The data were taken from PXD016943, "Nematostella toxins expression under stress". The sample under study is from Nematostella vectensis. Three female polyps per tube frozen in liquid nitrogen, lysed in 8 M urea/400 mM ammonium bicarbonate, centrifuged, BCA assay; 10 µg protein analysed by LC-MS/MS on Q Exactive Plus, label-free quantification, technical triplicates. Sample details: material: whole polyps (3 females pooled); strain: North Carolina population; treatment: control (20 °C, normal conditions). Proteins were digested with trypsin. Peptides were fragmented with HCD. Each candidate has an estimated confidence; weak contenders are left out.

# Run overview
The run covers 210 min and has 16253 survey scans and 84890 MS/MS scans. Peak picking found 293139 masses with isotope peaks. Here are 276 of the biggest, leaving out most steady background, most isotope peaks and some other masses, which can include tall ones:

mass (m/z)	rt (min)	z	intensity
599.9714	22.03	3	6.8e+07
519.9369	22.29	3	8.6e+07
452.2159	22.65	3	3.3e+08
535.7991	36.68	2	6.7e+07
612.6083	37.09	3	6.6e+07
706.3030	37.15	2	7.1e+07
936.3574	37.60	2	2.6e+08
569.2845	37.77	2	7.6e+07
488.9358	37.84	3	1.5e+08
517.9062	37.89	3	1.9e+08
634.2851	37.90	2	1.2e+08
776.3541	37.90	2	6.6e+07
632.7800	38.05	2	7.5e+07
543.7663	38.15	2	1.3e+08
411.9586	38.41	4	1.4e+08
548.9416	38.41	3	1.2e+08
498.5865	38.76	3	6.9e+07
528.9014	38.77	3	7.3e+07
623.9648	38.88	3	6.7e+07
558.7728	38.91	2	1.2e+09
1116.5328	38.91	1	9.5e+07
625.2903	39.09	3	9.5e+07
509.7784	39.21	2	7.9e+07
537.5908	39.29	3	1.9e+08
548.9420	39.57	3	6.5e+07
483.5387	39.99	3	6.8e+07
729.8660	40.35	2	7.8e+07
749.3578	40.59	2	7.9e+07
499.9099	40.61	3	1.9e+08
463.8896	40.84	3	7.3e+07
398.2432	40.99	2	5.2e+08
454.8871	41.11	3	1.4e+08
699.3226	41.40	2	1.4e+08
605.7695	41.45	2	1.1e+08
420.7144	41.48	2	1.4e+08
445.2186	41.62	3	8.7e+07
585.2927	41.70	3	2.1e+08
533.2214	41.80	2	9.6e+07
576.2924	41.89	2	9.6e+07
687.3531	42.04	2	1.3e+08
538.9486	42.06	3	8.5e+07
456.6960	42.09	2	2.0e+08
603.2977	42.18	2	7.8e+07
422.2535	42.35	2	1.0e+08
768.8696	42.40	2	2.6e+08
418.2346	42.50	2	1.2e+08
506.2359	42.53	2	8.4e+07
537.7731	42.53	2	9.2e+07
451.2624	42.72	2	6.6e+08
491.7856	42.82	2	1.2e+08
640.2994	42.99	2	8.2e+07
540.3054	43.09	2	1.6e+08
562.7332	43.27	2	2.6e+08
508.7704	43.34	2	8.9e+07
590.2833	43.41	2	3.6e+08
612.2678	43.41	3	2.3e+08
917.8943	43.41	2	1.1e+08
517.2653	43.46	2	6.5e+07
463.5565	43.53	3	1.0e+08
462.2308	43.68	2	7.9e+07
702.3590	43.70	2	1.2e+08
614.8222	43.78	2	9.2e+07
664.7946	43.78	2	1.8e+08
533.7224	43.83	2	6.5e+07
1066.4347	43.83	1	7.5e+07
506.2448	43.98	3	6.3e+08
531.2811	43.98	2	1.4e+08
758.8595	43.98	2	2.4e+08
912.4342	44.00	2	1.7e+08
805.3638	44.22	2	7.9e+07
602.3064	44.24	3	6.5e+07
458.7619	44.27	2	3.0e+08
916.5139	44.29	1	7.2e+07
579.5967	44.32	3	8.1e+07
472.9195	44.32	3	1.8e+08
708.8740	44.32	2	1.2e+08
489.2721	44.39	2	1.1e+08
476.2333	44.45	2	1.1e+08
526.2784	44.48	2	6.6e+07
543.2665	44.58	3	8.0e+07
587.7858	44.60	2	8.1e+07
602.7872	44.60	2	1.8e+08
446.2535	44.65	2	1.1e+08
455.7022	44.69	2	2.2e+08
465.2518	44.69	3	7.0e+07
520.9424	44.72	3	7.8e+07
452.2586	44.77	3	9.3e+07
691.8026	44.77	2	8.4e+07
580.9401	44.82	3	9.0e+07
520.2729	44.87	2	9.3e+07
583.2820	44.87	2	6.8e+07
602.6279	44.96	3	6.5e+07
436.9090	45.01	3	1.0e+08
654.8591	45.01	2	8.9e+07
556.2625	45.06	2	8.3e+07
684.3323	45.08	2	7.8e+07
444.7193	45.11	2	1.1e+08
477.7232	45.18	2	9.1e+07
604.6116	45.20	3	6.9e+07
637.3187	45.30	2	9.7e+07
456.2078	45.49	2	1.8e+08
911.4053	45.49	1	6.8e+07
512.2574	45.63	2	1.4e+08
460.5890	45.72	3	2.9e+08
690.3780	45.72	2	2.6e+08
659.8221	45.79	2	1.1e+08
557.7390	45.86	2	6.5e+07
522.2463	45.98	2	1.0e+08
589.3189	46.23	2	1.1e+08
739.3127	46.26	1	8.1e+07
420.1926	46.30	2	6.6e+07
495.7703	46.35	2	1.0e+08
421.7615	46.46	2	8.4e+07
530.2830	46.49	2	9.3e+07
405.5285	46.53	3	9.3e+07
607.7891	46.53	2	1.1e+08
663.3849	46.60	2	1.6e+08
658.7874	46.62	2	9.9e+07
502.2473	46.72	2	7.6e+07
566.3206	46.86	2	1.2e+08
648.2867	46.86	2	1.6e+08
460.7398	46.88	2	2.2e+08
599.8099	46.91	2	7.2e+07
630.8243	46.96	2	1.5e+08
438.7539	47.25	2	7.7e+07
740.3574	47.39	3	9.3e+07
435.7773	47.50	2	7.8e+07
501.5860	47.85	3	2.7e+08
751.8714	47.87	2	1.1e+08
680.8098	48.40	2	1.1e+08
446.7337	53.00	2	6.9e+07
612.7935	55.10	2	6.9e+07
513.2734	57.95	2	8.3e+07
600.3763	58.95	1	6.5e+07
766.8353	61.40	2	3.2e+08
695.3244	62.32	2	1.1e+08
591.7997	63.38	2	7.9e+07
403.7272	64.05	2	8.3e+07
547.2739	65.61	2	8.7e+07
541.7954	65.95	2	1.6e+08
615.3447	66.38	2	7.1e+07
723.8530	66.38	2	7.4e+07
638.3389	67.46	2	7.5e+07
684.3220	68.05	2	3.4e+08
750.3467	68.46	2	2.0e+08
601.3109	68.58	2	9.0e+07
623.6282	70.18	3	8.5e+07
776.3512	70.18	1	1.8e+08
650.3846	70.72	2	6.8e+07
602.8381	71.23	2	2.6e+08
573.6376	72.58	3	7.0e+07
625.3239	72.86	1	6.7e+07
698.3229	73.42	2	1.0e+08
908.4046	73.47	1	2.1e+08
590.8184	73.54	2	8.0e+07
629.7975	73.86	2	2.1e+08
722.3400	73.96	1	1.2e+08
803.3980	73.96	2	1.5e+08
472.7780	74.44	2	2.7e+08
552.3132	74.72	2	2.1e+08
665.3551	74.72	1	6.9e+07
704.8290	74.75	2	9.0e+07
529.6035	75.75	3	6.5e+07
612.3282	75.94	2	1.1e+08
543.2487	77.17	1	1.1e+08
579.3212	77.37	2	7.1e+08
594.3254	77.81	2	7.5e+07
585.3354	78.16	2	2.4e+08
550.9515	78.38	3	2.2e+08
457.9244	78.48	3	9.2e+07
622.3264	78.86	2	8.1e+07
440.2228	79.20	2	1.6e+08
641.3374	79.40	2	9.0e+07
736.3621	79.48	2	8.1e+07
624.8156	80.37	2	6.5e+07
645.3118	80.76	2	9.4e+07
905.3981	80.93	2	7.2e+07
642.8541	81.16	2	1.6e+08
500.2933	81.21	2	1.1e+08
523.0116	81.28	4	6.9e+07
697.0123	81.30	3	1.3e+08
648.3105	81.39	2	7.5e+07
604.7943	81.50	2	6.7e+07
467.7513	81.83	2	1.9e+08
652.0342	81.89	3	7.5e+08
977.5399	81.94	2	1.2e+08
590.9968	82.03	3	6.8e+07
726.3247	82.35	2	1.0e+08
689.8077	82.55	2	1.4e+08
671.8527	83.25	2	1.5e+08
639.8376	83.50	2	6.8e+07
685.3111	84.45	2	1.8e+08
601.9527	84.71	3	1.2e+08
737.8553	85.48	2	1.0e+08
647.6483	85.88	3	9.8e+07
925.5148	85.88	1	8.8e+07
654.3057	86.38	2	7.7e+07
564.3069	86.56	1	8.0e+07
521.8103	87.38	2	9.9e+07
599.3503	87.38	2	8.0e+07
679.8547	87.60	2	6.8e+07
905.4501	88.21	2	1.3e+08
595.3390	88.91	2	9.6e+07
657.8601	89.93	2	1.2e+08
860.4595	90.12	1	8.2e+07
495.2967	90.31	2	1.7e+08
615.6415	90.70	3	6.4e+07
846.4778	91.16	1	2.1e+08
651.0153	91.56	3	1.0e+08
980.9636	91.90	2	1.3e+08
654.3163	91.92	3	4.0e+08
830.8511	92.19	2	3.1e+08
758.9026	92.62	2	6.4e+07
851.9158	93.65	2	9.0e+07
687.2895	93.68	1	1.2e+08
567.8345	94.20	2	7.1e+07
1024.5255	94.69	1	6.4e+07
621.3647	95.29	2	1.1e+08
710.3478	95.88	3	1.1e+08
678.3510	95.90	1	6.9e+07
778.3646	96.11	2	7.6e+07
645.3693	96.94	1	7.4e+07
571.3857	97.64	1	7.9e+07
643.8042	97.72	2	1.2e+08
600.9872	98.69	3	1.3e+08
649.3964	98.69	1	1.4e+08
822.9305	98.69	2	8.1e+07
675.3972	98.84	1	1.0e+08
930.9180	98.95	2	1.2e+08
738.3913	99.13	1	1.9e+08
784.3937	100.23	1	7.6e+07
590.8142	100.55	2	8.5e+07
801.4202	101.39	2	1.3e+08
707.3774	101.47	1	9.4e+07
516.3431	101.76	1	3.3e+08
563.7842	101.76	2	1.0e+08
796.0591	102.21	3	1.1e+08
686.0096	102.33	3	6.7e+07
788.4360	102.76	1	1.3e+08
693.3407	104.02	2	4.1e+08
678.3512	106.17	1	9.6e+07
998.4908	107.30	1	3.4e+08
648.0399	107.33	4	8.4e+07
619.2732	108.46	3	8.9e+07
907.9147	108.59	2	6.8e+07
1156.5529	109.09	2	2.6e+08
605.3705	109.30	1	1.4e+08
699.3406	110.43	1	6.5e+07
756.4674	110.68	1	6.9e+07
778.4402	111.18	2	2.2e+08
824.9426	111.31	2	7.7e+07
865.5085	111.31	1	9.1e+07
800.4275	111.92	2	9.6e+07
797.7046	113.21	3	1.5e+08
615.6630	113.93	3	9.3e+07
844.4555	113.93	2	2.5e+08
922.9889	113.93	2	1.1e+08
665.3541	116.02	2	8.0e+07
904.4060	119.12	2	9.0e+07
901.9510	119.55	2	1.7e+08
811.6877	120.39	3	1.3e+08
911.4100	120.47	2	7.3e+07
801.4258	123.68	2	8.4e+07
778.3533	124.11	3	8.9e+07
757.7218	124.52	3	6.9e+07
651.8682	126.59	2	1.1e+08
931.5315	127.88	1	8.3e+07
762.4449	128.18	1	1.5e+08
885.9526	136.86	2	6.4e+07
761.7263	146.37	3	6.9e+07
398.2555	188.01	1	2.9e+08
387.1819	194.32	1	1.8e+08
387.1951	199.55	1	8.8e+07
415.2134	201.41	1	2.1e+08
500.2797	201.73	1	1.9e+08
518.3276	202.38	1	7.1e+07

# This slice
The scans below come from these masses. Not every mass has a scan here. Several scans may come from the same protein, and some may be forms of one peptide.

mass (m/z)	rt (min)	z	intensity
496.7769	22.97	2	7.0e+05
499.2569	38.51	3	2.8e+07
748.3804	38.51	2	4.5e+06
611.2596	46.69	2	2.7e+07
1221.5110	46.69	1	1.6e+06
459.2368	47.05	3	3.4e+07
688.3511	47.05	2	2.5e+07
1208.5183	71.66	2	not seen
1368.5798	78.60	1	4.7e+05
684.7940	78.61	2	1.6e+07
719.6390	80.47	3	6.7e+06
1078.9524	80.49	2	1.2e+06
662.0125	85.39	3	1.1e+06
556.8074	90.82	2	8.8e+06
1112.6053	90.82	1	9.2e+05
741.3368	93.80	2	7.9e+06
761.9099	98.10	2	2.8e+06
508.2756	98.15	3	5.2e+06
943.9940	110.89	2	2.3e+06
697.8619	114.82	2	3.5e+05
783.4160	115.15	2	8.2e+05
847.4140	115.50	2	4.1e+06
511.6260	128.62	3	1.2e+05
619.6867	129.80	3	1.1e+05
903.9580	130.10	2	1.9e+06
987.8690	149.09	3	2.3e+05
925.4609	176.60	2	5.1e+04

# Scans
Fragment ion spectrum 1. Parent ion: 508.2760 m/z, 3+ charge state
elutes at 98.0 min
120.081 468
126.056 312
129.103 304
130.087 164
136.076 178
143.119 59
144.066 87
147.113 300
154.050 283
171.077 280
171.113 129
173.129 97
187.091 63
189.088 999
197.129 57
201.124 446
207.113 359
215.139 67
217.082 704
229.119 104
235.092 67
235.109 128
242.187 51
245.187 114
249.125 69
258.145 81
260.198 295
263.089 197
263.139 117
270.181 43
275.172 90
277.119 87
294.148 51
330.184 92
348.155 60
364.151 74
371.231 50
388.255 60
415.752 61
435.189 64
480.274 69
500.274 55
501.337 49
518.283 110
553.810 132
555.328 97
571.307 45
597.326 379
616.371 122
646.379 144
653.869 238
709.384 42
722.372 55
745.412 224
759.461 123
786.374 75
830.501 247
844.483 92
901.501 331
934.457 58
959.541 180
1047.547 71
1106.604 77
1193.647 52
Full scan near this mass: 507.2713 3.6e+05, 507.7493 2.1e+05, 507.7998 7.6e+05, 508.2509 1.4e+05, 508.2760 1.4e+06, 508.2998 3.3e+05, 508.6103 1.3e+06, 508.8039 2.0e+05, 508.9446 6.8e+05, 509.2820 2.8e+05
ID: SELSFEALKEELK (0.99)
Source protein: ADF-H domain-containing protein (NEMVEDRAFT_v1g236923, A7S4X7)
Annotated peaks:
ion	m/z
immonium F	120.081
y1-H2O	129.103
y1-NH3	130.087
y1	147.113
internal-LS-CO	173.129
a2	189.088
internal-LS	201.124
internal-SF-CO	207.113
b2	217.082
internal-SF	235.109
y2-H2O	242.187
internal-FE-CO	249.125
internal-KE	258.145
y2	260.198
internal-FE	277.119
internal-FEA	348.155
internal-SFE	364.151
y3-H2O	371.231
y7^2	415.752
internal-SFEA	435.189
y8^2	480.274
y4-H2O	500.274
y4	518.283
y9^2	553.810
y10^2	597.326
y5	646.379
y11^2	653.869
y12-H2O^2	709.384
y6	759.461
y7	830.501
y8	959.541
y9	1106.604
y10	1193.647

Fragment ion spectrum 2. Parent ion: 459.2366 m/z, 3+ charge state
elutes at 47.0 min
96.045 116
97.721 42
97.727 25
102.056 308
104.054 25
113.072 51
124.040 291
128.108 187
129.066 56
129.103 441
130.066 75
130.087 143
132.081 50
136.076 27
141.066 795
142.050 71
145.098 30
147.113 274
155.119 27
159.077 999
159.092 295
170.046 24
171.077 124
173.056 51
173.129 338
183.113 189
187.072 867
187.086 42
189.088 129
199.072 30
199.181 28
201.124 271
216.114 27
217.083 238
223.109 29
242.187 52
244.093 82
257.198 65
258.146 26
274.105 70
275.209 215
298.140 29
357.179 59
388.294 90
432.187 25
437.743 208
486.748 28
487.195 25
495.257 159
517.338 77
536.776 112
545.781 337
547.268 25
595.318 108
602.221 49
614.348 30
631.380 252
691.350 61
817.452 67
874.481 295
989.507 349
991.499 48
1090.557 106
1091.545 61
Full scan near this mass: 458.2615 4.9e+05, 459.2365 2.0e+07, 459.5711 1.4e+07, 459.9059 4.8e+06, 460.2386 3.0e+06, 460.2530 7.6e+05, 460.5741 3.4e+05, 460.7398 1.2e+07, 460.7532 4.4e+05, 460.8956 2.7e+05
ID: GEVTDGWNEIKK (0.99)
Source protein: ADF-H domain-containing protein (NEMVEDRAFT_v1g236923, A7S4X7)
Annotated peaks:
ion	m/z
immonium E	102.056
y1-H2O	129.103
y1-NH3	130.087
y1	147.113
a2	159.077
immonium W	159.092
internal-DG	173.056
internal-VT-CO	173.129
internal-VT-H2O	183.113
b2	187.072
internal-TD-CO	189.088
internal-TD-H2O	199.072
internal-VT	201.124
internal-TD	217.083
internal-IK	242.187
internal-NE	244.093
y2-H2O	257.198
a3	258.146
internal-TDG	274.105
y2	275.209
internal-NEI	357.179
y3	388.294
y7^2	437.743
y8-NH3^2	486.748
internal-GWNE	487.195
y8^2	495.257
y4	517.338
y9-H2O^2	536.776
y9^2	545.781
y10^2	595.318
y5-NH3	614.348
y5	631.380
y6	817.452
y7	874.481
y8	989.507
y9	1090.557

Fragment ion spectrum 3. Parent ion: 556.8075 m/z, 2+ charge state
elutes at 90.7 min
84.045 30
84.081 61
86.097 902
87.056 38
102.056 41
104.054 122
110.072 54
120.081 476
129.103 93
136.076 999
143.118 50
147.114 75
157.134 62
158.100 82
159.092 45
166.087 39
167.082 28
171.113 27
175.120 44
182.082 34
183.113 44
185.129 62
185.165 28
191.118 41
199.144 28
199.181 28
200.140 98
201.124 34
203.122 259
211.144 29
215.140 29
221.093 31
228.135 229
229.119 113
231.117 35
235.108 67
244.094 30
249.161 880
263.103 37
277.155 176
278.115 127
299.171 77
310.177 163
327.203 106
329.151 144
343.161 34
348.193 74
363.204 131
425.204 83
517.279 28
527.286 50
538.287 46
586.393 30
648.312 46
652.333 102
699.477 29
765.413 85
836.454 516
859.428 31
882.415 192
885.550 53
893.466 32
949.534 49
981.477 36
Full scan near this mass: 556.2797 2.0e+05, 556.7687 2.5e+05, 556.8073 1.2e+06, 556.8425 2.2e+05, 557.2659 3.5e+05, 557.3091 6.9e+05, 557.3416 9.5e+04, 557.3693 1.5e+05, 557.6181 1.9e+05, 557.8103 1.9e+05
ID: YIALNLDYK (0.99)
Source protein: ADF-H domain-containing protein (NEMVEDRAFT_v1g236923, A7S4X7)
Annotated peaks:
ion	m/z
immonium K-NH3	84.081
immonium L/I	86.097
immonium N	87.056
y1-H2O	129.103
immonium Y	136.076
y1	147.114
internal-IA-CO	157.134
internal-IA	185.129
internal-LN-CO	200.140
internal-LD-CO	201.124
internal-LN	228.135
internal-LD	229.119
a2	249.161
b2	277.155
internal-ALN	299.171
y2	310.177
internal-NLD	343.161
b3	348.193
y3	425.204
y4	538.287
y5	652.333
y6	765.413
y7	836.454
y8	949.534

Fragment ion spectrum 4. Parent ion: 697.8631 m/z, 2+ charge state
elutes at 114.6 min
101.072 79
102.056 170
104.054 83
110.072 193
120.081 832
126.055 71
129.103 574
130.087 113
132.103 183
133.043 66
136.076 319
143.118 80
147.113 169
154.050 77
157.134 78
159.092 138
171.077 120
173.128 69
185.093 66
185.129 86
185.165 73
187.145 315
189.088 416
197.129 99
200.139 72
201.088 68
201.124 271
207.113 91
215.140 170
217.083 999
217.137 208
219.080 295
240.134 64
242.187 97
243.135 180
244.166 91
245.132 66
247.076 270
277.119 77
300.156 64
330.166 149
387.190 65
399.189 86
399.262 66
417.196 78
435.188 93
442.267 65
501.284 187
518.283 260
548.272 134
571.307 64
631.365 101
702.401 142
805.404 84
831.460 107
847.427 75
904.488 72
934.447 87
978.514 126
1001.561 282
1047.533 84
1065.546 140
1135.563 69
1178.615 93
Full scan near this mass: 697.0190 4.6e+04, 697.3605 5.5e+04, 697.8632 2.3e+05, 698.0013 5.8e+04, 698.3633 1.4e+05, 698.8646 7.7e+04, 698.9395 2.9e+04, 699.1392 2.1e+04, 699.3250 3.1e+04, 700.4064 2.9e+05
Compared with scan 1, the neutral mass is about 128.09 Da lighter. The peaks in common include that scan's b2. Shifted by that mass: scan 1's y2 to 132.103 (y1 here), y5 to 518.283 (y4 here), y6 to 631.365 (y5 here), y7 to 702.401 (y6 here), y8 to 831.460 (y7 here).
ID: SELSFEALKEEL (0.99)
Source protein: ADF-H domain-containing protein (NEMVEDRAFT_v1g236923, A7S4X7)
Annotated peaks:
ion	m/z
immonium E	102.056
immonium F	120.081
y1	132.103
a2	189.088
b2	217.083
y2-H2O	243.135
b3	330.166
internal-KEE	387.190
b4-H2O	399.189
b4	417.196
internal-SFEA	435.188
internal-EALK	442.267
y4	518.283
y5	631.365
y6	702.401
y7	831.460
y8	978.514
y9-H2O	1047.533
y9	1065.546
y10	1178.615

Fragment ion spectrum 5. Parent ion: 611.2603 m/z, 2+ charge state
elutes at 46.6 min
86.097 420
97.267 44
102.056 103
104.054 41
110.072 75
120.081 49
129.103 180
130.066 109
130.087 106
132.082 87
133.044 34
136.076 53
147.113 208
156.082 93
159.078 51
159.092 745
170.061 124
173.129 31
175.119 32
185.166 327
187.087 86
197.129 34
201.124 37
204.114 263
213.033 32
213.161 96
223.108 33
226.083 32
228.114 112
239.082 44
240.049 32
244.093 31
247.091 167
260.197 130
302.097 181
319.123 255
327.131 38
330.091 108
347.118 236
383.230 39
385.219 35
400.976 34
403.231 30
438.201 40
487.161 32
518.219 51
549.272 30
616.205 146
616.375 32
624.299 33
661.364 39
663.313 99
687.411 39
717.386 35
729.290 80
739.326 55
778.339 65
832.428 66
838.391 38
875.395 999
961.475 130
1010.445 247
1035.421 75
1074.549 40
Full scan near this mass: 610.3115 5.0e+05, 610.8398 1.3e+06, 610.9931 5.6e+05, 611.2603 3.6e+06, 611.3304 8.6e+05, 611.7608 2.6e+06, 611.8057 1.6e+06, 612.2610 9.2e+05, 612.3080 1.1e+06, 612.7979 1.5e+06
ID: WC(+57.02)PDNC(+57.02)EIK (0.99)
Source protein: ADF-H domain-containing protein (NEMVEDRAFT_v1g236923, A7S4X7)
Annotated peaks:
ion	m/z
immonium L/I	86.097
immonium E	102.056
y1-H2O	129.103
y1-NH3	130.087
immonium C(cam)	133.044
y1	147.113
immonium W	159.092
y2	260.197
a2	319.123
internal-PDN	327.131
b2	347.118
y7^2	438.201
internal-C(+57.02)PDN	487.161
y8^2	518.219
y4	549.272
internal-PDNC(+57.02)E	616.205
y5	663.313
internal-PDNC(+57.02)EI	729.290
y6	778.339
y7	875.395
y8	1035.421

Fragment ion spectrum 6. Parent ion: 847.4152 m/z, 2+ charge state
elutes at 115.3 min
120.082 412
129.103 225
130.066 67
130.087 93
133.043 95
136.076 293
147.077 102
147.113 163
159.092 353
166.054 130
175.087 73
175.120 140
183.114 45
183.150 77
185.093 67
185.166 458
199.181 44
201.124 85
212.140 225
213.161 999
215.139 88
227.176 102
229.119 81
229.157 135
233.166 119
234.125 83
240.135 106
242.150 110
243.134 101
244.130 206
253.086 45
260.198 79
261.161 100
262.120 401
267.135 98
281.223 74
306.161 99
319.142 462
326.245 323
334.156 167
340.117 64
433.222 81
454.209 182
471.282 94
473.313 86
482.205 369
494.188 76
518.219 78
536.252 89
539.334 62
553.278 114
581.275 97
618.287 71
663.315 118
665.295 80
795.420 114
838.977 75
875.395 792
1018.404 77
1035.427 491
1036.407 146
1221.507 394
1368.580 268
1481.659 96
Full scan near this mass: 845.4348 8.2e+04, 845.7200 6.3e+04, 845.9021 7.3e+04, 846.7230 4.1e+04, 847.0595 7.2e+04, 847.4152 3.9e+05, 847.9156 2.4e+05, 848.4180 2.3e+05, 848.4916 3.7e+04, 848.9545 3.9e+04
Relative to scan 5, this peptide measures about 472.31 Da heavier. Recurring here: that scan's y1, y2, y5, y7, y8 and y8^2.
ID: VLIFWC(+57.02)PDNC(+57.02)EIK (0.99)
Source protein: ADF-H domain-containing protein (NEMVEDRAFT_v1g236923, A7S4X7)
Annotated peaks:
ion	m/z
immonium F	120.082
y1-H2O	129.103
y1-NH3	130.087
immonium C(cam)	133.043
y1	147.113
immonium W	159.092
a2	185.166
internal-LI-CO	199.181
b2	213.161
internal-EI-CO	215.139
internal-LI	227.176
internal-IF-CO	233.166
internal-EI	243.134
y2	260.198
internal-IF	261.161
internal-FW-CO	306.161
b3	326.245
internal-FW	334.156
b4	473.313
internal-FWC(+57.02)	494.188
y8^2	518.219
y5	663.315
y7	875.395
y8-NH3	1018.404
y8	1035.427
y9	1221.507
y10	1368.580
y11	1481.659

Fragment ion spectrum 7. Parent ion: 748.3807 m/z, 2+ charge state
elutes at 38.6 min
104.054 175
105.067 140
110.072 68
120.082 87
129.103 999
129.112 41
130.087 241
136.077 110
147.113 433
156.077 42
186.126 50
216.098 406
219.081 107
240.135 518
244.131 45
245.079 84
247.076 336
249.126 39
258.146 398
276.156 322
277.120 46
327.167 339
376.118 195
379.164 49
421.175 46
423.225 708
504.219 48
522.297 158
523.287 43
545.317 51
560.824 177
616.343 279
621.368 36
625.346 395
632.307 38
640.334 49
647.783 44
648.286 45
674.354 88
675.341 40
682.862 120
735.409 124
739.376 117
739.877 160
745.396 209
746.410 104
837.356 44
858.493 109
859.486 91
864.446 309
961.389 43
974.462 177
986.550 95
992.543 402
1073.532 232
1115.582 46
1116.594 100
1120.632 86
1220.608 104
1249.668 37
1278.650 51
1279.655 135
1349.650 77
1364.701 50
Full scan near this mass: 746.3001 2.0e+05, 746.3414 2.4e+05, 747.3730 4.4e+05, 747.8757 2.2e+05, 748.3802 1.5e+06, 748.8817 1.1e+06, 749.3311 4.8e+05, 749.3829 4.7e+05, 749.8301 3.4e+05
ID: MDEKKENVVFEK (0.99)
Source protein: ADF-H domain-containing protein (NEMVEDRAFT_v1g236923, A7S4X7)
Annotated peaks:
ion	m/z
immonium M	104.054
immonium F	120.082
y1-H2O	129.103
y1-NH3	130.087
y1	147.113
a2	219.081
internal-DE	245.079
b2	247.076
internal-FE-CO	249.126
y2-H2O	258.146
y2	276.156
internal-FE	277.120
b3	376.118
y3	423.225
b4	504.219
y4	522.297
y9^2	560.824
y10-H2O^2	616.343
y5	621.368
y10^2	625.346
b5	632.307
y11-NH3^2	674.354
y11^2	682.862
y6	735.409
p-H2O^2	739.376
p-NH3^2	739.877
y7	864.446
b8	974.462
y8	992.543
b9	1073.532
y9	1120.632
b10	1220.608
y10	1249.668
b11	1349.650
y11	1364.701
Another precursor seems to contribute: SQYEQLAEQNRK [z=2] - b2 216.098, b3 379.164, y4 545.317, y6 745.396, y9 1115.582, y10 1278.650

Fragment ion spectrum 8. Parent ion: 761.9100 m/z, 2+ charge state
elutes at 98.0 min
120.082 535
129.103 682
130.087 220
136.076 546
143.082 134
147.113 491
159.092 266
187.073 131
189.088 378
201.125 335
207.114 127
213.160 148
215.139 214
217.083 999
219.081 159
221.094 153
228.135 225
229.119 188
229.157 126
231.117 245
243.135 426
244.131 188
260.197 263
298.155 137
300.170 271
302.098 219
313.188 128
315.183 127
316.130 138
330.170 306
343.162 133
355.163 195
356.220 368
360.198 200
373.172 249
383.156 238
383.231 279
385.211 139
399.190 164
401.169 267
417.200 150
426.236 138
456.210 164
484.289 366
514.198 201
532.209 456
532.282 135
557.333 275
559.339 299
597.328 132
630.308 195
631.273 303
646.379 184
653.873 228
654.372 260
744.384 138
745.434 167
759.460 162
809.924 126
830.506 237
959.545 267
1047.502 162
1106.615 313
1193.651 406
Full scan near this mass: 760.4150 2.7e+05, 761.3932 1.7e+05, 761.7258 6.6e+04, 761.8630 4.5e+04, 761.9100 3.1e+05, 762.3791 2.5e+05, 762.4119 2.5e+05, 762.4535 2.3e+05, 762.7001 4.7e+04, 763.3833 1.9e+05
Same neutral mass as scan 1, in a different charge state and at about the same time. Shared peaks include scan 1's y5, y6, y7, y8, y9, y10, y10^2 and y11^2.
ID: SELSFEALKEELK (0.99)
Source protein: ADF-H domain-containing protein (NEMVEDRAFT_v1g236923, A7S4X7)
Annotated peaks:
ion	m/z
immonium F	120.082
y1-H2O	129.103
y1-NH3	130.087
y1	147.113
a2	189.088
b2	217.083
y2	260.197
b3	330.170
b4-H2O	399.190
b4	417.200
y10^2	597.328
y5	646.379
y11^2	653.873
y11^2+i	654.372
y6	759.460
y7	830.506
y8	959.545
y9	1106.615
y10	1193.651

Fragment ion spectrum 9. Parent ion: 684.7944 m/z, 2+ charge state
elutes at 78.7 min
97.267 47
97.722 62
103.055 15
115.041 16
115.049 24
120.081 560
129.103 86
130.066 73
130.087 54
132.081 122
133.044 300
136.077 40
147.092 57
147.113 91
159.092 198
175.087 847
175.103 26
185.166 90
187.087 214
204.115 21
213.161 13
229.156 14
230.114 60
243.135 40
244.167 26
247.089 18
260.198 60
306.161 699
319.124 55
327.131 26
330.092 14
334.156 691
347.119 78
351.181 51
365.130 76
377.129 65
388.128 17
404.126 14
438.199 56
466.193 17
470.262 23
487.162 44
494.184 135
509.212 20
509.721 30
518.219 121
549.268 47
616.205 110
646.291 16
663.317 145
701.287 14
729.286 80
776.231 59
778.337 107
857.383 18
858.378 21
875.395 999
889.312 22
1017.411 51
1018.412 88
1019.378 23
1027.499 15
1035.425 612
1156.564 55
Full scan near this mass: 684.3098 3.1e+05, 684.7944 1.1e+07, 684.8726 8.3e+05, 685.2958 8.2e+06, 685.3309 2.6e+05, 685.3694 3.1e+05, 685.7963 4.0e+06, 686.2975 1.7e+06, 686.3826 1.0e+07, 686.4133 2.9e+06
Relative to scan 5, this peptide measures about 147.07 Da heavier. Shared peaks include that scan's y2, y4, y5, y6, y7, y7^2, y8 and y8^2. Moved by the same mass: that scan's b2 to 494.184 (b3 here).
ID: FWC(+57.02)PDNC(+57.02)EIK (0.99)
Source protein: ADF-H domain-containing protein (NEMVEDRAFT_v1g236923, A7S4X7)
Annotated peaks:
ion	m/z
immonium F	120.081
y1-H2O	129.103
y1-NH3	130.087
immonium C(cam)	133.044
y1	147.113
immonium W	159.092
internal-EI	243.135
y2	260.198
a2	306.161
internal-WC(+57.02)-CO	319.124
internal-PDN	327.131
b2	334.156
internal-WC(+57.02)	347.119
internal-NC(+57.02)E	404.126
y7^2	438.199
a3	466.193
internal-C(+57.02)PDN	487.162
b3	494.184
y8-H2O^2	509.212
y8^2	518.219
y4	549.268
internal-PDNC(+57.02)E	616.205
y5-NH3	646.291
y5	663.317
internal-PDNC(+57.02)EI	729.286
y6	778.337
y7-H2O	857.383
y7-NH3	858.378
y7	875.395
y8-H2O	1017.411
y8-NH3	1018.412
y8	1035.425

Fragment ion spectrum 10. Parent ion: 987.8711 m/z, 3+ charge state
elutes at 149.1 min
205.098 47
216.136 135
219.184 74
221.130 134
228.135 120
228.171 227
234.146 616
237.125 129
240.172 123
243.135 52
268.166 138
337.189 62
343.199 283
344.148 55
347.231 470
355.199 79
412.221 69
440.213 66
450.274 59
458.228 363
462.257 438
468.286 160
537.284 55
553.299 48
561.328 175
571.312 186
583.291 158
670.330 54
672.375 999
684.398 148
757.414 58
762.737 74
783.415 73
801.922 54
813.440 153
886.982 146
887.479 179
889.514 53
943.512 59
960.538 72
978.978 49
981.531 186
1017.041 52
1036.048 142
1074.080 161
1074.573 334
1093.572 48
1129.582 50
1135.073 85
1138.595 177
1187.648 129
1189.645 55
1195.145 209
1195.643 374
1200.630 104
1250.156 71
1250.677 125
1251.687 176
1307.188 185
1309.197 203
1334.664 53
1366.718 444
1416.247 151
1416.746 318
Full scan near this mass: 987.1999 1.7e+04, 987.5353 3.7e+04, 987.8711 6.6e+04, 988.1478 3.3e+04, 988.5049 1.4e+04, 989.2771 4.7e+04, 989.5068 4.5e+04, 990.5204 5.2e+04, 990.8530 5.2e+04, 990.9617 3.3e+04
ID: KVDDLLENFLGIRDEELANTLVDLSK picked at isotope +2 (0.99)
Source protein: PDZ domain-containing protein (NEMVEDRAFT_v1g93093, A7RTU0)
Annotated peaks:
ion	m/z
y2-H2O	216.136
b2	228.171
y2	234.146
internal-LE	243.135
b3	343.199
internal-DDL	344.148
y3	347.231
b4-H2O	440.213
b4	458.228
y4	462.257
b5-H2O	553.299
y5	561.328
b5	571.312
b6	684.398
b13^2	757.414
y14^2	801.922
b7	813.440
y16^2	886.982
y16^2+i	887.479
y8	889.514
y17^2	943.512
y9	960.538
p-NH3^3	981.531
y18^2	1017.041
b18^2	1036.048
y19^2	1074.080
y19^2+i	1074.573
y20-H2O^2	1129.582
b20-NH3^2	1135.073
y20^2	1138.595
b10	1187.648
y21^2	1195.145
y21^2+i	1195.643
y22^2	1251.687
b23^2	1307.188
y23^2	1309.197
y24^2	1366.718
y25^2	1416.247
y25^2+i	1416.746

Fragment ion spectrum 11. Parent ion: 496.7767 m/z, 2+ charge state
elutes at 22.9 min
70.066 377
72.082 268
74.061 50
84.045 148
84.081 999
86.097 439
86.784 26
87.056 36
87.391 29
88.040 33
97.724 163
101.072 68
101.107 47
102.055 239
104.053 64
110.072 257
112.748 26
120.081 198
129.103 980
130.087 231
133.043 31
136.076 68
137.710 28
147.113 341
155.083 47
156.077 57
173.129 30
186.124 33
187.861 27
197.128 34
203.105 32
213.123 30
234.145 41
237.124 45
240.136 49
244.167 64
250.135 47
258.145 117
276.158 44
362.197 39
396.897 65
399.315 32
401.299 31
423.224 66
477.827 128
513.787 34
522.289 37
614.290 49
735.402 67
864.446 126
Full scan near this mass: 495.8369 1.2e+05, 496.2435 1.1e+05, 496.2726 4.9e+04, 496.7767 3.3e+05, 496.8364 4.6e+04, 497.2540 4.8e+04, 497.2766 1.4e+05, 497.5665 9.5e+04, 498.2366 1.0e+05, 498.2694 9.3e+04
Relative to scan 7, this peptide measures about 503.21 Da lighter. Shared peaks include scan 7's y1, y2, y3, y4, y6 and y7.
ID: KENVVFEK (0.99)
Source protein: ADF-H domain-containing protein (NEMVEDRAFT_v1g236923, A7S4X7)
Annotated peaks:
ion	m/z
immonium V	72.082
immonium E-H2O	84.045
immonium K-NH3	84.081
immonium N	87.056
a1	101.107
immonium E	102.055
immonium F	120.081
y1-H2O	129.103
y1-NH3	130.087
y1	147.113
b2-H2O	240.136
b2	258.145
y2	276.158
y3	423.224
y4	522.289
y6	735.402
y7	864.446

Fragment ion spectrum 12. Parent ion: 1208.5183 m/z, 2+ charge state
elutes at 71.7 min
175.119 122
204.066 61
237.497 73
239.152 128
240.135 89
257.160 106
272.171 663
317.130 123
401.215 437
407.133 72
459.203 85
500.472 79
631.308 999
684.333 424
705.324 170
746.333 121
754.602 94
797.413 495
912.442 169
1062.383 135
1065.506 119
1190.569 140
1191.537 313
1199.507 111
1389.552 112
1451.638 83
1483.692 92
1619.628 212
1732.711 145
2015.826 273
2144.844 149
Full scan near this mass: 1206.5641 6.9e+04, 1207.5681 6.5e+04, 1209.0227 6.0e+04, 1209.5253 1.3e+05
ID: MKC(+57.02)EC(+57.02)SHEDVLDDLPADEPR (0.90)
Source protein: ADF-H domain-containing protein (NEMVEDRAFT_v1g236923, A7S4X7)
Annotated peaks:
ion	m/z
y1	175.119
y2	272.171
y3	401.215
y6	684.333
y7	797.413
y8	912.442
b8	1062.383
p-H2O^2	1199.507
b11	1389.552
y13	1483.692
b13	1619.628
b14	1732.711
b17	2015.826
b18	2144.844

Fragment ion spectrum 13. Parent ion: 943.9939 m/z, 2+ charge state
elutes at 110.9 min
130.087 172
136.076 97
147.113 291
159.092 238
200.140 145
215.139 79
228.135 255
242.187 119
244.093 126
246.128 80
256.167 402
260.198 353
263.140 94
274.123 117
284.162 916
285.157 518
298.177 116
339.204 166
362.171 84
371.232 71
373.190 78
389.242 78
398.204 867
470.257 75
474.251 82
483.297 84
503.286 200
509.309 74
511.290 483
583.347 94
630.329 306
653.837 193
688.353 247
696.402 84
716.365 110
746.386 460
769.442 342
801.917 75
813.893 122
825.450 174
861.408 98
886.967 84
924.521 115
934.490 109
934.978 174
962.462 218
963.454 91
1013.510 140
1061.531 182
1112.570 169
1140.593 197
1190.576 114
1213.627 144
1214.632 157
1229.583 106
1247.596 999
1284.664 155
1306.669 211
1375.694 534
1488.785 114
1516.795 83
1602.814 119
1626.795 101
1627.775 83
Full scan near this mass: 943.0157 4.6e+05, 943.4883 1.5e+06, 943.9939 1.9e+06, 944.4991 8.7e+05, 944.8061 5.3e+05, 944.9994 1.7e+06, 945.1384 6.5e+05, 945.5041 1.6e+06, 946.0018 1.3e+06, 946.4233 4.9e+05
ID: (+43.01)-AGLNIKGEVTDGWNEIK (0.90)
Source protein: ADF-H domain-containing protein (NEMVEDRAFT_v1g236923, A7S4X7)
Annotated peaks:
ion	m/z
y1-NH3	130.087
y1	147.113
immonium W	159.092
internal-LN-CO	200.140
internal-LN	228.135
y2-H2O	242.187
internal-NE	244.093
y2	260.198
b3	285.157
y3-H2O	371.232
y3	389.242
y4	503.286
y12^2	688.353
y6	746.386
y14^2	801.917
y7	861.408
y16^2	886.967
p-H2O^2	934.978
y8	962.462
y9	1061.531
y10	1190.576
y11-H2O	1229.583
y11	1247.596
y12	1375.694
y13	1488.785
y14	1602.814
b15	1627.775

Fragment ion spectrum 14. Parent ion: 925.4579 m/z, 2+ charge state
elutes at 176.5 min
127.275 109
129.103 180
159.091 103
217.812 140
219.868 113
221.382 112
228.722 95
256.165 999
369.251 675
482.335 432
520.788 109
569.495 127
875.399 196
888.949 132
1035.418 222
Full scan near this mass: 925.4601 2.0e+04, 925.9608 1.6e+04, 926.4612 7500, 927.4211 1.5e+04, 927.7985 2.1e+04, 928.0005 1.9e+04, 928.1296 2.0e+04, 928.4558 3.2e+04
ID: (+43.01)-LVLIFWC(+57.02)PDNC(+57.02)EIK (0.40)
Source protein: ADF-H domain-containing protein (NEMVEDRAFT_v1g236923, A7S4X7), if the peptide is right
Annotated peaks:
ion	m/z
a1	129.103
immonium W	159.091
b2	256.165
b3	369.251
b4	482.335
y7	875.399
y8	1035.418

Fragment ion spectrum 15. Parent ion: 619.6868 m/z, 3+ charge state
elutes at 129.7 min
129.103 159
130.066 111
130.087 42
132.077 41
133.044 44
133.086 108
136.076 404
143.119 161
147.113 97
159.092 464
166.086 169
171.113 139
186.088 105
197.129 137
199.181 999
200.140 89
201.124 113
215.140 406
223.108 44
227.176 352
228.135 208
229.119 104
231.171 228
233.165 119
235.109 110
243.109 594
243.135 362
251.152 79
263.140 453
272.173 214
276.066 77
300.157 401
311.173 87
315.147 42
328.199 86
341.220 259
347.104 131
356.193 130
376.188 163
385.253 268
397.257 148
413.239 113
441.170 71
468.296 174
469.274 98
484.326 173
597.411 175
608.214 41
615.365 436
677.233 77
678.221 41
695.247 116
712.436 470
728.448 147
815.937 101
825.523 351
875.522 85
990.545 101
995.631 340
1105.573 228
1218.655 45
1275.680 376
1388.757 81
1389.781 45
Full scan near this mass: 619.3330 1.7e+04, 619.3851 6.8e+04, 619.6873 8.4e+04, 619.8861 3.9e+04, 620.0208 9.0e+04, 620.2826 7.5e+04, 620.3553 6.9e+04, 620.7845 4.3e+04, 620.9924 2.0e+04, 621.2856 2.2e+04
ID: LLGGQIGLDDFIFAHIK (0.99)
Source protein: PDZ domain-containing protein (NEMVEDRAFT_v1g93093, A7RTU0)
Annotated peaks:
ion	m/z
y1-H2O	129.103
y1-NH3	130.087
y1	147.113
a2	199.181
b2	227.176
internal-LGG	228.135
internal-GGQ	243.109
b4	341.220
internal-LGGQ	356.193
internal-DFI	376.188
y3	397.257
y4	468.296
b5	469.274
y5	615.365
y6	728.448
y15^2	815.937
y7	875.522
y8	990.545
y9	1105.573
y10	1218.655
y11	1275.680
y12	1388.757
Another precursor seems to contribute: LEGLIDLVIPR [z=2] - b2 243.135, y2 272.173, b3 300.157, b4 413.239, y4 484.326, y5 597.411, y6 712.436, y7 825.523, y9 995.631

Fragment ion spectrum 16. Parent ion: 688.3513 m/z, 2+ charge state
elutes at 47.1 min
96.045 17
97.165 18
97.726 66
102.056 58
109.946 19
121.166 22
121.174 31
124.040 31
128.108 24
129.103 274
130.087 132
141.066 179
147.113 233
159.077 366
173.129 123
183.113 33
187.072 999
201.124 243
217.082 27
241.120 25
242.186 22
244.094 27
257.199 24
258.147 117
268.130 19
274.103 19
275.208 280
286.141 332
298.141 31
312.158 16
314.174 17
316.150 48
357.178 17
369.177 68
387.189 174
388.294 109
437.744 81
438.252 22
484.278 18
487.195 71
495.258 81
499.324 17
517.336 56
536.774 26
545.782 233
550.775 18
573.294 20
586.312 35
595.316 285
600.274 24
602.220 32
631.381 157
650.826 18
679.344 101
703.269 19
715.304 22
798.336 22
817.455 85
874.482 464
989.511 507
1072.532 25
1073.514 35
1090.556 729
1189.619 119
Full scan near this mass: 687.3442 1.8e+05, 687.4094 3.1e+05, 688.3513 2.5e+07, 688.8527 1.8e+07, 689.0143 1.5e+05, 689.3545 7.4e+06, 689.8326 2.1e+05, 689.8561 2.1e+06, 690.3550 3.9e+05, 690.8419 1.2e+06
The same neutral mass as scan 2, in a different charge state and at about the same time. Shared peaks include that scan's y6, y7, y7^2, y8, y8^2, y9, y9^2 and y10^2.
ID: GEVTDGWNEIKK (0.99)
Source protein: ADF-H domain-containing protein (NEMVEDRAFT_v1g236923, A7S4X7)
Annotated peaks:
ion	m/z
immonium E	102.056
y1-H2O	129.103
y1-NH3	130.087
y1	147.113
a2	159.077
internal-VT-CO	173.129
internal-VT-H2O	183.113
b2	187.072
internal-VT	201.124
internal-TD	217.082
internal-IK	242.186
internal-NE	244.094
y2-H2O	257.199
a3	258.147
b3-H2O	268.130
internal-TDG	274.103
y2	275.208
b3	286.141
internal-VTD-H2O	298.141
internal-VTD	316.150
internal-NEI	357.178
b4-H2O	369.177
b4	387.189
y3	388.294
y7^2	437.744
internal-GWNE	487.195
y8^2	495.258
y4-H2O	499.324
y4	517.336
y9-H2O^2	536.774
y9^2	545.782
y10-H2O^2	586.312
y10^2	595.316
y5	631.381
p-H2O^2	679.344
y6	817.455
y7	874.482
y8	989.511
y9	1090.556
y10	1189.619

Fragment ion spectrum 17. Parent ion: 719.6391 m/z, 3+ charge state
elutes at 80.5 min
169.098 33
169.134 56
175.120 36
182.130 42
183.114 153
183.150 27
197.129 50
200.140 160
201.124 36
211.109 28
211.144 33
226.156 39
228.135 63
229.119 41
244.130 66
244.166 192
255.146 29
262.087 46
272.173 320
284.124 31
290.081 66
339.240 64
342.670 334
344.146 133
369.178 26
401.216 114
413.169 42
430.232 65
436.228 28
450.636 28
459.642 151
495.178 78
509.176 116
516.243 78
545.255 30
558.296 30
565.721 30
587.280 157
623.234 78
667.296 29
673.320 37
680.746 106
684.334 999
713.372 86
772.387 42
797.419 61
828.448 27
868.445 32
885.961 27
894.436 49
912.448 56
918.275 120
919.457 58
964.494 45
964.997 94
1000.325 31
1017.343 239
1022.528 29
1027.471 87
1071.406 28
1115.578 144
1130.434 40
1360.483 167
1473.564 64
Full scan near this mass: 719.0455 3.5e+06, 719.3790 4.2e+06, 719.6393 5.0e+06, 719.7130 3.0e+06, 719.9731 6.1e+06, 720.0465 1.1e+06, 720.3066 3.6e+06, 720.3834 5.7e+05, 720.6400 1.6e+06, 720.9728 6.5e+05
Against scan 12, this peptide measures about 259.13 Da lighter. The peaks in common include scan 12's y1, y2, y3, y6, y7 and y8. Shifted by that mass: that scan's b11 to 1130.434 (b9 here), b13 to 1360.483 (b11 here), b14 to 1473.564 (b12 here).
ID: C(+57.02)EC(+57.02)SHEDVLDDLPADEPR (0.99)
Source protein: ADF-H domain-containing protein (NEMVEDRAFT_v1g236923, A7S4X7)
Annotated peaks:
ion	m/z
internal-PA	169.098
y1	175.120
internal-LP-CO	183.150
internal-LD-CO	201.124
internal-LP	211.144
internal-LD	229.119
y2-NH3	255.146
a2	262.087
y2	272.173
internal-PAD	284.124
b2	290.081
y6^2	342.670
internal-EDV	344.146
y3	401.216
internal-PADE	413.169
b7-H2O^2	450.636
b7^2	459.642
b8^2	509.176
y4	516.243
b9^2	565.721
y5	587.280
b10^2	623.234
b11^2	680.746
y6	684.334
y7	797.419
y8-H2O	894.436
y8	912.448
b7	918.275
b8	1017.343
y9	1027.471
b9	1130.434
b11	1360.483
b12	1473.564
Another precursor seems to contribute: QVGTDNSPLKPVFVQDGEPK [z=3] - b2 228.135, y2 244.166, y4 430.232, y5 545.255, y6 673.320, y7 772.387, y8 919.457, y10 1115.578

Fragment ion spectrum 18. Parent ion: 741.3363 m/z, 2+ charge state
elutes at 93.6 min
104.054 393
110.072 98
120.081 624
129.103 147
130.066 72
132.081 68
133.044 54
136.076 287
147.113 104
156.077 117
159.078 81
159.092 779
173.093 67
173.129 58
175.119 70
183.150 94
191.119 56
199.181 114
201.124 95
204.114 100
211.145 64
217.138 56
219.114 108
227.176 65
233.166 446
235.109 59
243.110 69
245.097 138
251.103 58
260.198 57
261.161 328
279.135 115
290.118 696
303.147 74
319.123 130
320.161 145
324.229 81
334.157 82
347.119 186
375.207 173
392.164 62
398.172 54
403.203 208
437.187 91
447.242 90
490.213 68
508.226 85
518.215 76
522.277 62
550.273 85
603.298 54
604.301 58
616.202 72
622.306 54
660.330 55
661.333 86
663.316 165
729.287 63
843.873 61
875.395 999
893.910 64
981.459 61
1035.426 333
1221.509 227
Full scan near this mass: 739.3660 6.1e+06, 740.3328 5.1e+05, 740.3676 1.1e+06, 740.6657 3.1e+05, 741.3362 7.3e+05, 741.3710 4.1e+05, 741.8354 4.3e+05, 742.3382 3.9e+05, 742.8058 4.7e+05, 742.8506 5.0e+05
Relative to scan 9, this peptide measures about 113.08 Da heavier. Recurring here: scan 9's y1, y2, y5, y7, y8 and y8^2. Moved by the same mass: scan 9's b2 to 447.242 (b3 here).
ID: IFWC(+57.02)PDNC(+57.02)EIK (0.99)
Source protein: ADF-H domain-containing protein (NEMVEDRAFT_v1g236923, A7S4X7)
Annotated peaks:
ion	m/z
immonium F	120.081
y1-H2O	129.103
immonium C(cam)	133.044
y1	147.113
immonium W	159.092
a2	233.166
y2	260.198
b2	261.161
internal-WC(+57.02)-CO	319.123
internal-FW	334.157
internal-WC(+57.02)	347.119
b3	447.242
y8^2	518.215
internal-PDNC(+57.02)E	616.202
y5	663.316
internal-PDNC(+57.02)EI	729.287
y7	875.395
y8	1035.426
y9	1221.509

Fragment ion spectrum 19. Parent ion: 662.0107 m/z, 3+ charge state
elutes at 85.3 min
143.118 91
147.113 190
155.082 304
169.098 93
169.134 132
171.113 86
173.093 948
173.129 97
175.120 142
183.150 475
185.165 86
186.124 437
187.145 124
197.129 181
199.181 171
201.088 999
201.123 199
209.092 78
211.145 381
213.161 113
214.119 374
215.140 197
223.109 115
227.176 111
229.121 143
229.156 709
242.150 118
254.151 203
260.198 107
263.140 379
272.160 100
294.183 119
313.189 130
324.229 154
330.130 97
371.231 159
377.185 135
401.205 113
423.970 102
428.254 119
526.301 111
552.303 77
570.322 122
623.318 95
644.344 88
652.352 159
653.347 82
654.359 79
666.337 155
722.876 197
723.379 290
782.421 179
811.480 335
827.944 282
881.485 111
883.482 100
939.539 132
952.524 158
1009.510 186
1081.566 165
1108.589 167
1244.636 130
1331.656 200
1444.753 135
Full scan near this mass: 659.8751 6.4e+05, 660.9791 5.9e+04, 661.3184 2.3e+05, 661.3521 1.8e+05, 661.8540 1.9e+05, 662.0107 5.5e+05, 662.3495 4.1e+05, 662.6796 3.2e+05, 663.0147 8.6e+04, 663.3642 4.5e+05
ID: AEEPILSYEAVQQHELK (0.99)
Source protein: Uncharacterized protein (NEMVEDRAFT_v1g161775, A7RR66)
Annotated peaks:
ion	m/z
y1	147.113
a2	173.093
b2	201.088
y2	260.198
internal-PIL	324.229
b3	330.130
y3-H2O	371.231
y4	526.301
y14^3	552.303
b6	653.347
y5	654.359
y11^2	666.337
y12^2	722.876
y12^2+i	723.379
y6	782.421
y14^2	827.944
y7	881.485
y8	952.524
y9	1081.566
y10	1244.636
y11	1331.656
y12	1444.753

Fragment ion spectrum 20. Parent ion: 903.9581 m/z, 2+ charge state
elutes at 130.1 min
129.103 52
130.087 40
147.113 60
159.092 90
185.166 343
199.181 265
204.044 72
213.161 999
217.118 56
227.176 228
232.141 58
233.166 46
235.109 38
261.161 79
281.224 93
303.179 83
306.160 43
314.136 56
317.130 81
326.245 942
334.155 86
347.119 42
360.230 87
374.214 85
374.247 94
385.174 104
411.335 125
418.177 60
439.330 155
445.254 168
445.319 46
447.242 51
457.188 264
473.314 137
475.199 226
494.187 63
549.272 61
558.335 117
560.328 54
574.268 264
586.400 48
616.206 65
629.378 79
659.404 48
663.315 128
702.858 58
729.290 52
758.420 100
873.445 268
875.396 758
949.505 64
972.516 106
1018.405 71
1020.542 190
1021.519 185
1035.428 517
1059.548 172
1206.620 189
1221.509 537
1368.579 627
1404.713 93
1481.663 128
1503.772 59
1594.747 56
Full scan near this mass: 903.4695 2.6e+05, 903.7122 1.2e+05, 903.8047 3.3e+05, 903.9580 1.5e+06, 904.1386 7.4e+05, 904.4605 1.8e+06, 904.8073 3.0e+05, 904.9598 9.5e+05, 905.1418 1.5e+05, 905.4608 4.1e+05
Against scan 6, this peptide measures about 113.09 Da heavier. Recurring here: that scan's y1, y5, y7, y8, y9, y10 and y11. Shifted by that mass: scan 6's b2 to 326.245 (b3 here), b3 to 439.330 (b4 here), b4 to 586.400 (b5 here).
ID: LVLIFWC(+57.02)PDNC(+57.02)EIK (0.99)
Source protein: ADF-H domain-containing protein (NEMVEDRAFT_v1g236923, A7S4X7)
Annotated peaks:
ion	m/z
y1-H2O	129.103
y1-NH3	130.087
y1	147.113
immonium W	159.092
a2	185.166
internal-LI-CO	199.181
b2	213.161
internal-LI	227.176
internal-IF-CO	233.166
internal-IF	261.161
internal-FW-CO	306.160
b3	326.245
internal-FW	334.155
internal-WC(+57.02)	347.119
internal-LIF	374.247
a4	411.335
b4	439.330
internal-IFW	447.242
internal-VLIF	473.314
internal-FWC(+57.02)	494.187
y4	549.272
internal-LIFW	560.328
b5	586.400
internal-PDNC(+57.02)E	616.206
y5	663.315
internal-PDNC(+57.02)EI	729.290
y7	875.396
y8-NH3	1018.405
y8	1035.428
y9	1221.509
y10	1368.579
y11	1481.663
y12	1594.747

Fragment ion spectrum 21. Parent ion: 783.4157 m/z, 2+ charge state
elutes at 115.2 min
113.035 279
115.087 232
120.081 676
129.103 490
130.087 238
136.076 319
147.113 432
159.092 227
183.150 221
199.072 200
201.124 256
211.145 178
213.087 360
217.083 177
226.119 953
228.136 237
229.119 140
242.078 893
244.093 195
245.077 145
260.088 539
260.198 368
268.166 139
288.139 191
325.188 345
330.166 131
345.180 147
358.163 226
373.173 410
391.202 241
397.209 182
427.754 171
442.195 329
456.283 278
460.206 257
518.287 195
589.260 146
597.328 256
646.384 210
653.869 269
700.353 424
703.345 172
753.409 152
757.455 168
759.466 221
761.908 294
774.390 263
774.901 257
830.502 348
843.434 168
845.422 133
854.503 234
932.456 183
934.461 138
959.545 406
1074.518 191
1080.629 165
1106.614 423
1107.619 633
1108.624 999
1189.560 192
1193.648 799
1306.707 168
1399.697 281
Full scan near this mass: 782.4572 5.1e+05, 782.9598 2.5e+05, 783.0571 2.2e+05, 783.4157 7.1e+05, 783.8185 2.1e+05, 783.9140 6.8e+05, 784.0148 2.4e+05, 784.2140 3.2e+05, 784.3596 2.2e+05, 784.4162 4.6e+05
Relative to scan 1, this peptide measures about 43.01 Da heavier. Recurring here: scan 1's y5, y6, y7, y8, y9, y10, y10^2 and y11^2. Shifted by that mass: that scan's b2 to 260.088.
ID: (+43.01)-SELSFEALKEELK (0.90)
Source protein: ADF-H domain-containing protein (NEMVEDRAFT_v1g236923, A7S4X7)
Annotated peaks:
ion	m/z
immonium F	120.081
y1-H2O	129.103
y1-NH3	130.087
y1	147.113
internal-LS	201.124
b2-H2O	242.078
b2	260.088
y2	260.198
internal-ELS	330.166
a3	345.180
b3	373.173
b4-H2O	442.195
b4	460.206
y4	518.287
b5-H2O	589.260
y10^2	597.328
y5	646.384
y11^2	653.869
y6	759.466
p-NH3^2	774.901
y7	830.502
y8	959.545
y9	1106.614
y10	1193.648

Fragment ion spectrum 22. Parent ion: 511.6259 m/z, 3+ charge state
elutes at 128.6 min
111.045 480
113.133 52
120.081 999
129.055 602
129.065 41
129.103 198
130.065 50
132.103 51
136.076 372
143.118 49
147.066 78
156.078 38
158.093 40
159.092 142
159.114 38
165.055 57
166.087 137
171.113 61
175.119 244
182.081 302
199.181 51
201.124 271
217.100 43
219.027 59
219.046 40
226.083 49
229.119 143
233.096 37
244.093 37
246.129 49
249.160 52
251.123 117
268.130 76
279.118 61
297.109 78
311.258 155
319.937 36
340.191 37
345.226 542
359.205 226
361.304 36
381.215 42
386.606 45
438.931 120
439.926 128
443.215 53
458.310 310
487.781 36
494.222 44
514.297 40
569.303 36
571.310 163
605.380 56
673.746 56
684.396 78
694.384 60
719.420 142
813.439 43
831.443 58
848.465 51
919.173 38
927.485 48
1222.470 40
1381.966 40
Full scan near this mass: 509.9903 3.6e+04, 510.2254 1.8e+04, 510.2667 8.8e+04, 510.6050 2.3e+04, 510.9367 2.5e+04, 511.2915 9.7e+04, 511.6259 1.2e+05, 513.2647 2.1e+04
ID: KVDDLLENFLGIR picked at isotope +1 (0.99)
Source protein: PDZ domain-containing protein (NEMVEDRAFT_v1g93093, A7RTU0)
Annotated peaks:
ion	m/z
immonium F	120.081
y1-NH3	158.093
y1	175.119
y3	345.226
internal-VDDL	443.215
y4	458.310
b5	571.310
y5	605.380
b6	684.396
y6	719.420
b7	813.439
y7-NH3	831.443
y7	848.465
b8	927.485

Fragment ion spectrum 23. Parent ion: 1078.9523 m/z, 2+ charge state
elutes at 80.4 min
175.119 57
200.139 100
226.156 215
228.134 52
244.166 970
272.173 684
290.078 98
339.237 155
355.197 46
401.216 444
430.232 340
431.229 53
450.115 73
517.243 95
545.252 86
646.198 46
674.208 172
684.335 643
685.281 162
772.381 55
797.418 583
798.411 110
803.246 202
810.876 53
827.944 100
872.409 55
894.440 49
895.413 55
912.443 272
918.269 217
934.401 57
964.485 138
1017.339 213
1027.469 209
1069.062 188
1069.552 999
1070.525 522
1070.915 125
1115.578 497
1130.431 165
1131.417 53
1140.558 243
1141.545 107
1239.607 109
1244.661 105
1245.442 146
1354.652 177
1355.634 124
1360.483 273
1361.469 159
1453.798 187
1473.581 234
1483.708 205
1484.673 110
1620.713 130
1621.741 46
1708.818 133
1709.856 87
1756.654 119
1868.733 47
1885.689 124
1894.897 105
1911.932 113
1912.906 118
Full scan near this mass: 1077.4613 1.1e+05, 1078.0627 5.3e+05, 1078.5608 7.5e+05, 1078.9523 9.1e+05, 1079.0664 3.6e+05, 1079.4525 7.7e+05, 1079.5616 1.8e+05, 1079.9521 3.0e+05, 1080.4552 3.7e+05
Same neutral mass as scan 17, at another charge and at about the same time. Recurring here: that scan's b12, y1, y2, y3, y6, y7, y8 and y9.
ID: C(+57.02)EC(+57.02)SHEDVLDDLPADEPR (0.99)
Source protein: ADF-H domain-containing protein (NEMVEDRAFT_v1g236923, A7S4X7)
Annotated peaks:
ion	m/z
y1	175.119
y2	272.173
b2	290.078
y3	401.216
b3	450.115
b5	674.208
y6	684.335
y7	797.418
b6	803.246
y14^2	810.876
y8-H2O	894.440
y8-NH3	895.413
y8	912.443
b7	918.269
y16^2	934.401
b8	1017.339
y9	1027.469
b9	1130.431
y10	1140.558
y11	1239.607
b10	1245.442
y12	1354.652
b11	1360.483
b12	1473.581
y13	1483.708
b15	1756.654
b16	1885.689

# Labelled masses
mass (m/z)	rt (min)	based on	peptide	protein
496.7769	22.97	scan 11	KENVVFEK	ADF-H domain-containing protein (A7S4X7)
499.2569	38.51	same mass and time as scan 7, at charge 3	MDEKKENVVFEK	ADF-H domain-containing protein (A7S4X7)
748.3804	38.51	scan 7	MDEKKENVVFEK	ADF-H domain-containing protein (A7S4X7)
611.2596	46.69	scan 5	WC(+57.02)PDNC(+57.02)EIK	ADF-H domain-containing protein (A7S4X7)
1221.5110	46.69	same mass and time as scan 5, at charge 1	WC(+57.02)PDNC(+57.02)EIK	ADF-H domain-containing protein (A7S4X7)
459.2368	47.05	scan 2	GEVTDGWNEIKK	ADF-H domain-containing protein (A7S4X7)
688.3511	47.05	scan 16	GEVTDGWNEIKK	ADF-H domain-containing protein (A7S4X7)
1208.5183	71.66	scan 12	MKC(+57.02)EC(+57.02)SHEDVLDDLPADEPR	ADF-H domain-containing protein (A7S4X7)
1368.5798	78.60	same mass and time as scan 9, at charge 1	FWC(+57.02)PDNC(+57.02)EIK	ADF-H domain-containing protein (A7S4X7)
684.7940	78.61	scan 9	FWC(+57.02)PDNC(+57.02)EIK	ADF-H domain-containing protein (A7S4X7)
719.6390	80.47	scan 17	C(+57.02)EC(+57.02)SHEDVLDDLPADEPR	ADF-H domain-containing protein (A7S4X7)
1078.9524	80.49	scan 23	C(+57.02)EC(+57.02)SHEDVLDDLPADEPR	ADF-H domain-containing protein (A7S4X7)
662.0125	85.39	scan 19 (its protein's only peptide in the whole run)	AEEPILSYEAVQQHELK	Uncharacterized protein (A7RR66) (rests on one peptide)
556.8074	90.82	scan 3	YIALNLDYK	ADF-H domain-containing protein (A7S4X7)
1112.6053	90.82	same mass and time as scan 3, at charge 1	YIALNLDYK	ADF-H domain-containing protein (A7S4X7)
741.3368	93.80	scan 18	IFWC(+57.02)PDNC(+57.02)EIK	ADF-H domain-containing protein (A7S4X7)
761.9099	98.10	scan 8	SELSFEALKEELK	ADF-H domain-containing protein (A7S4X7)
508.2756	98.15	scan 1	SELSFEALKEELK	ADF-H domain-containing protein (A7S4X7)
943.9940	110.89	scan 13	(+43.01)-AGLNIKGEVTDGWNEIK	ADF-H domain-containing protein (A7S4X7)
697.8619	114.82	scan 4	SELSFEALKEEL	ADF-H domain-containing protein (A7S4X7)
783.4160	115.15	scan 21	(+43.01)-SELSFEALKEELK	ADF-H domain-containing protein (A7S4X7)
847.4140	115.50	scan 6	VLIFWC(+57.02)PDNC(+57.02)EIK	ADF-H domain-containing protein (A7S4X7)
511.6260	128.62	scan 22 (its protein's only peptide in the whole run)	KVDDLLENFLGIR picked at isotope +1	PDZ domain-containing protein (A7RTU0) (rests on one peptide)
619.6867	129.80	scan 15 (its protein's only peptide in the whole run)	LLGGQIGLDDFIFAHIK	PDZ domain-containing protein (A7RTU0) (rests on one peptide)
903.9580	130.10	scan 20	LVLIFWC(+57.02)PDNC(+57.02)EIK	ADF-H domain-containing protein (A7S4X7)
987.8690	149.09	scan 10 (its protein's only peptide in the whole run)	KVDDLLENFLGIRDEELANTLVDLSK picked at isotope +2	PDZ domain-containing protein (A7RTU0) (rests on one peptide)
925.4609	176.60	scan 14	(+43.01)-LVLIFWC(+57.02)PDNC(+57.02)EIK (only a guess)	ADF-H domain-containing protein (A7S4X7), if the peptide is right

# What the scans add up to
- Scans 1, 2, 3, 4, 5, 6, 7, 8, 9, 11, 12, 13, 16, 17, 18, 20, 21 and 23: 14 peptides of ADF-H domain-containing protein (NEMVEDRAFT_v1g236923, A7S4X7). These scans cover residues 2-19, 31-42, 45-73, 83-96 and 125-137 of its 140 residues. Scan 14 may belong here too.
- Scans 10, 15 and 22: 3 peptides of PDZ domain-containing protein (NEMVEDRAFT_v1g93093, A7RTU0). These scans cover residues 66-82 and 227-252 of its 296 residues.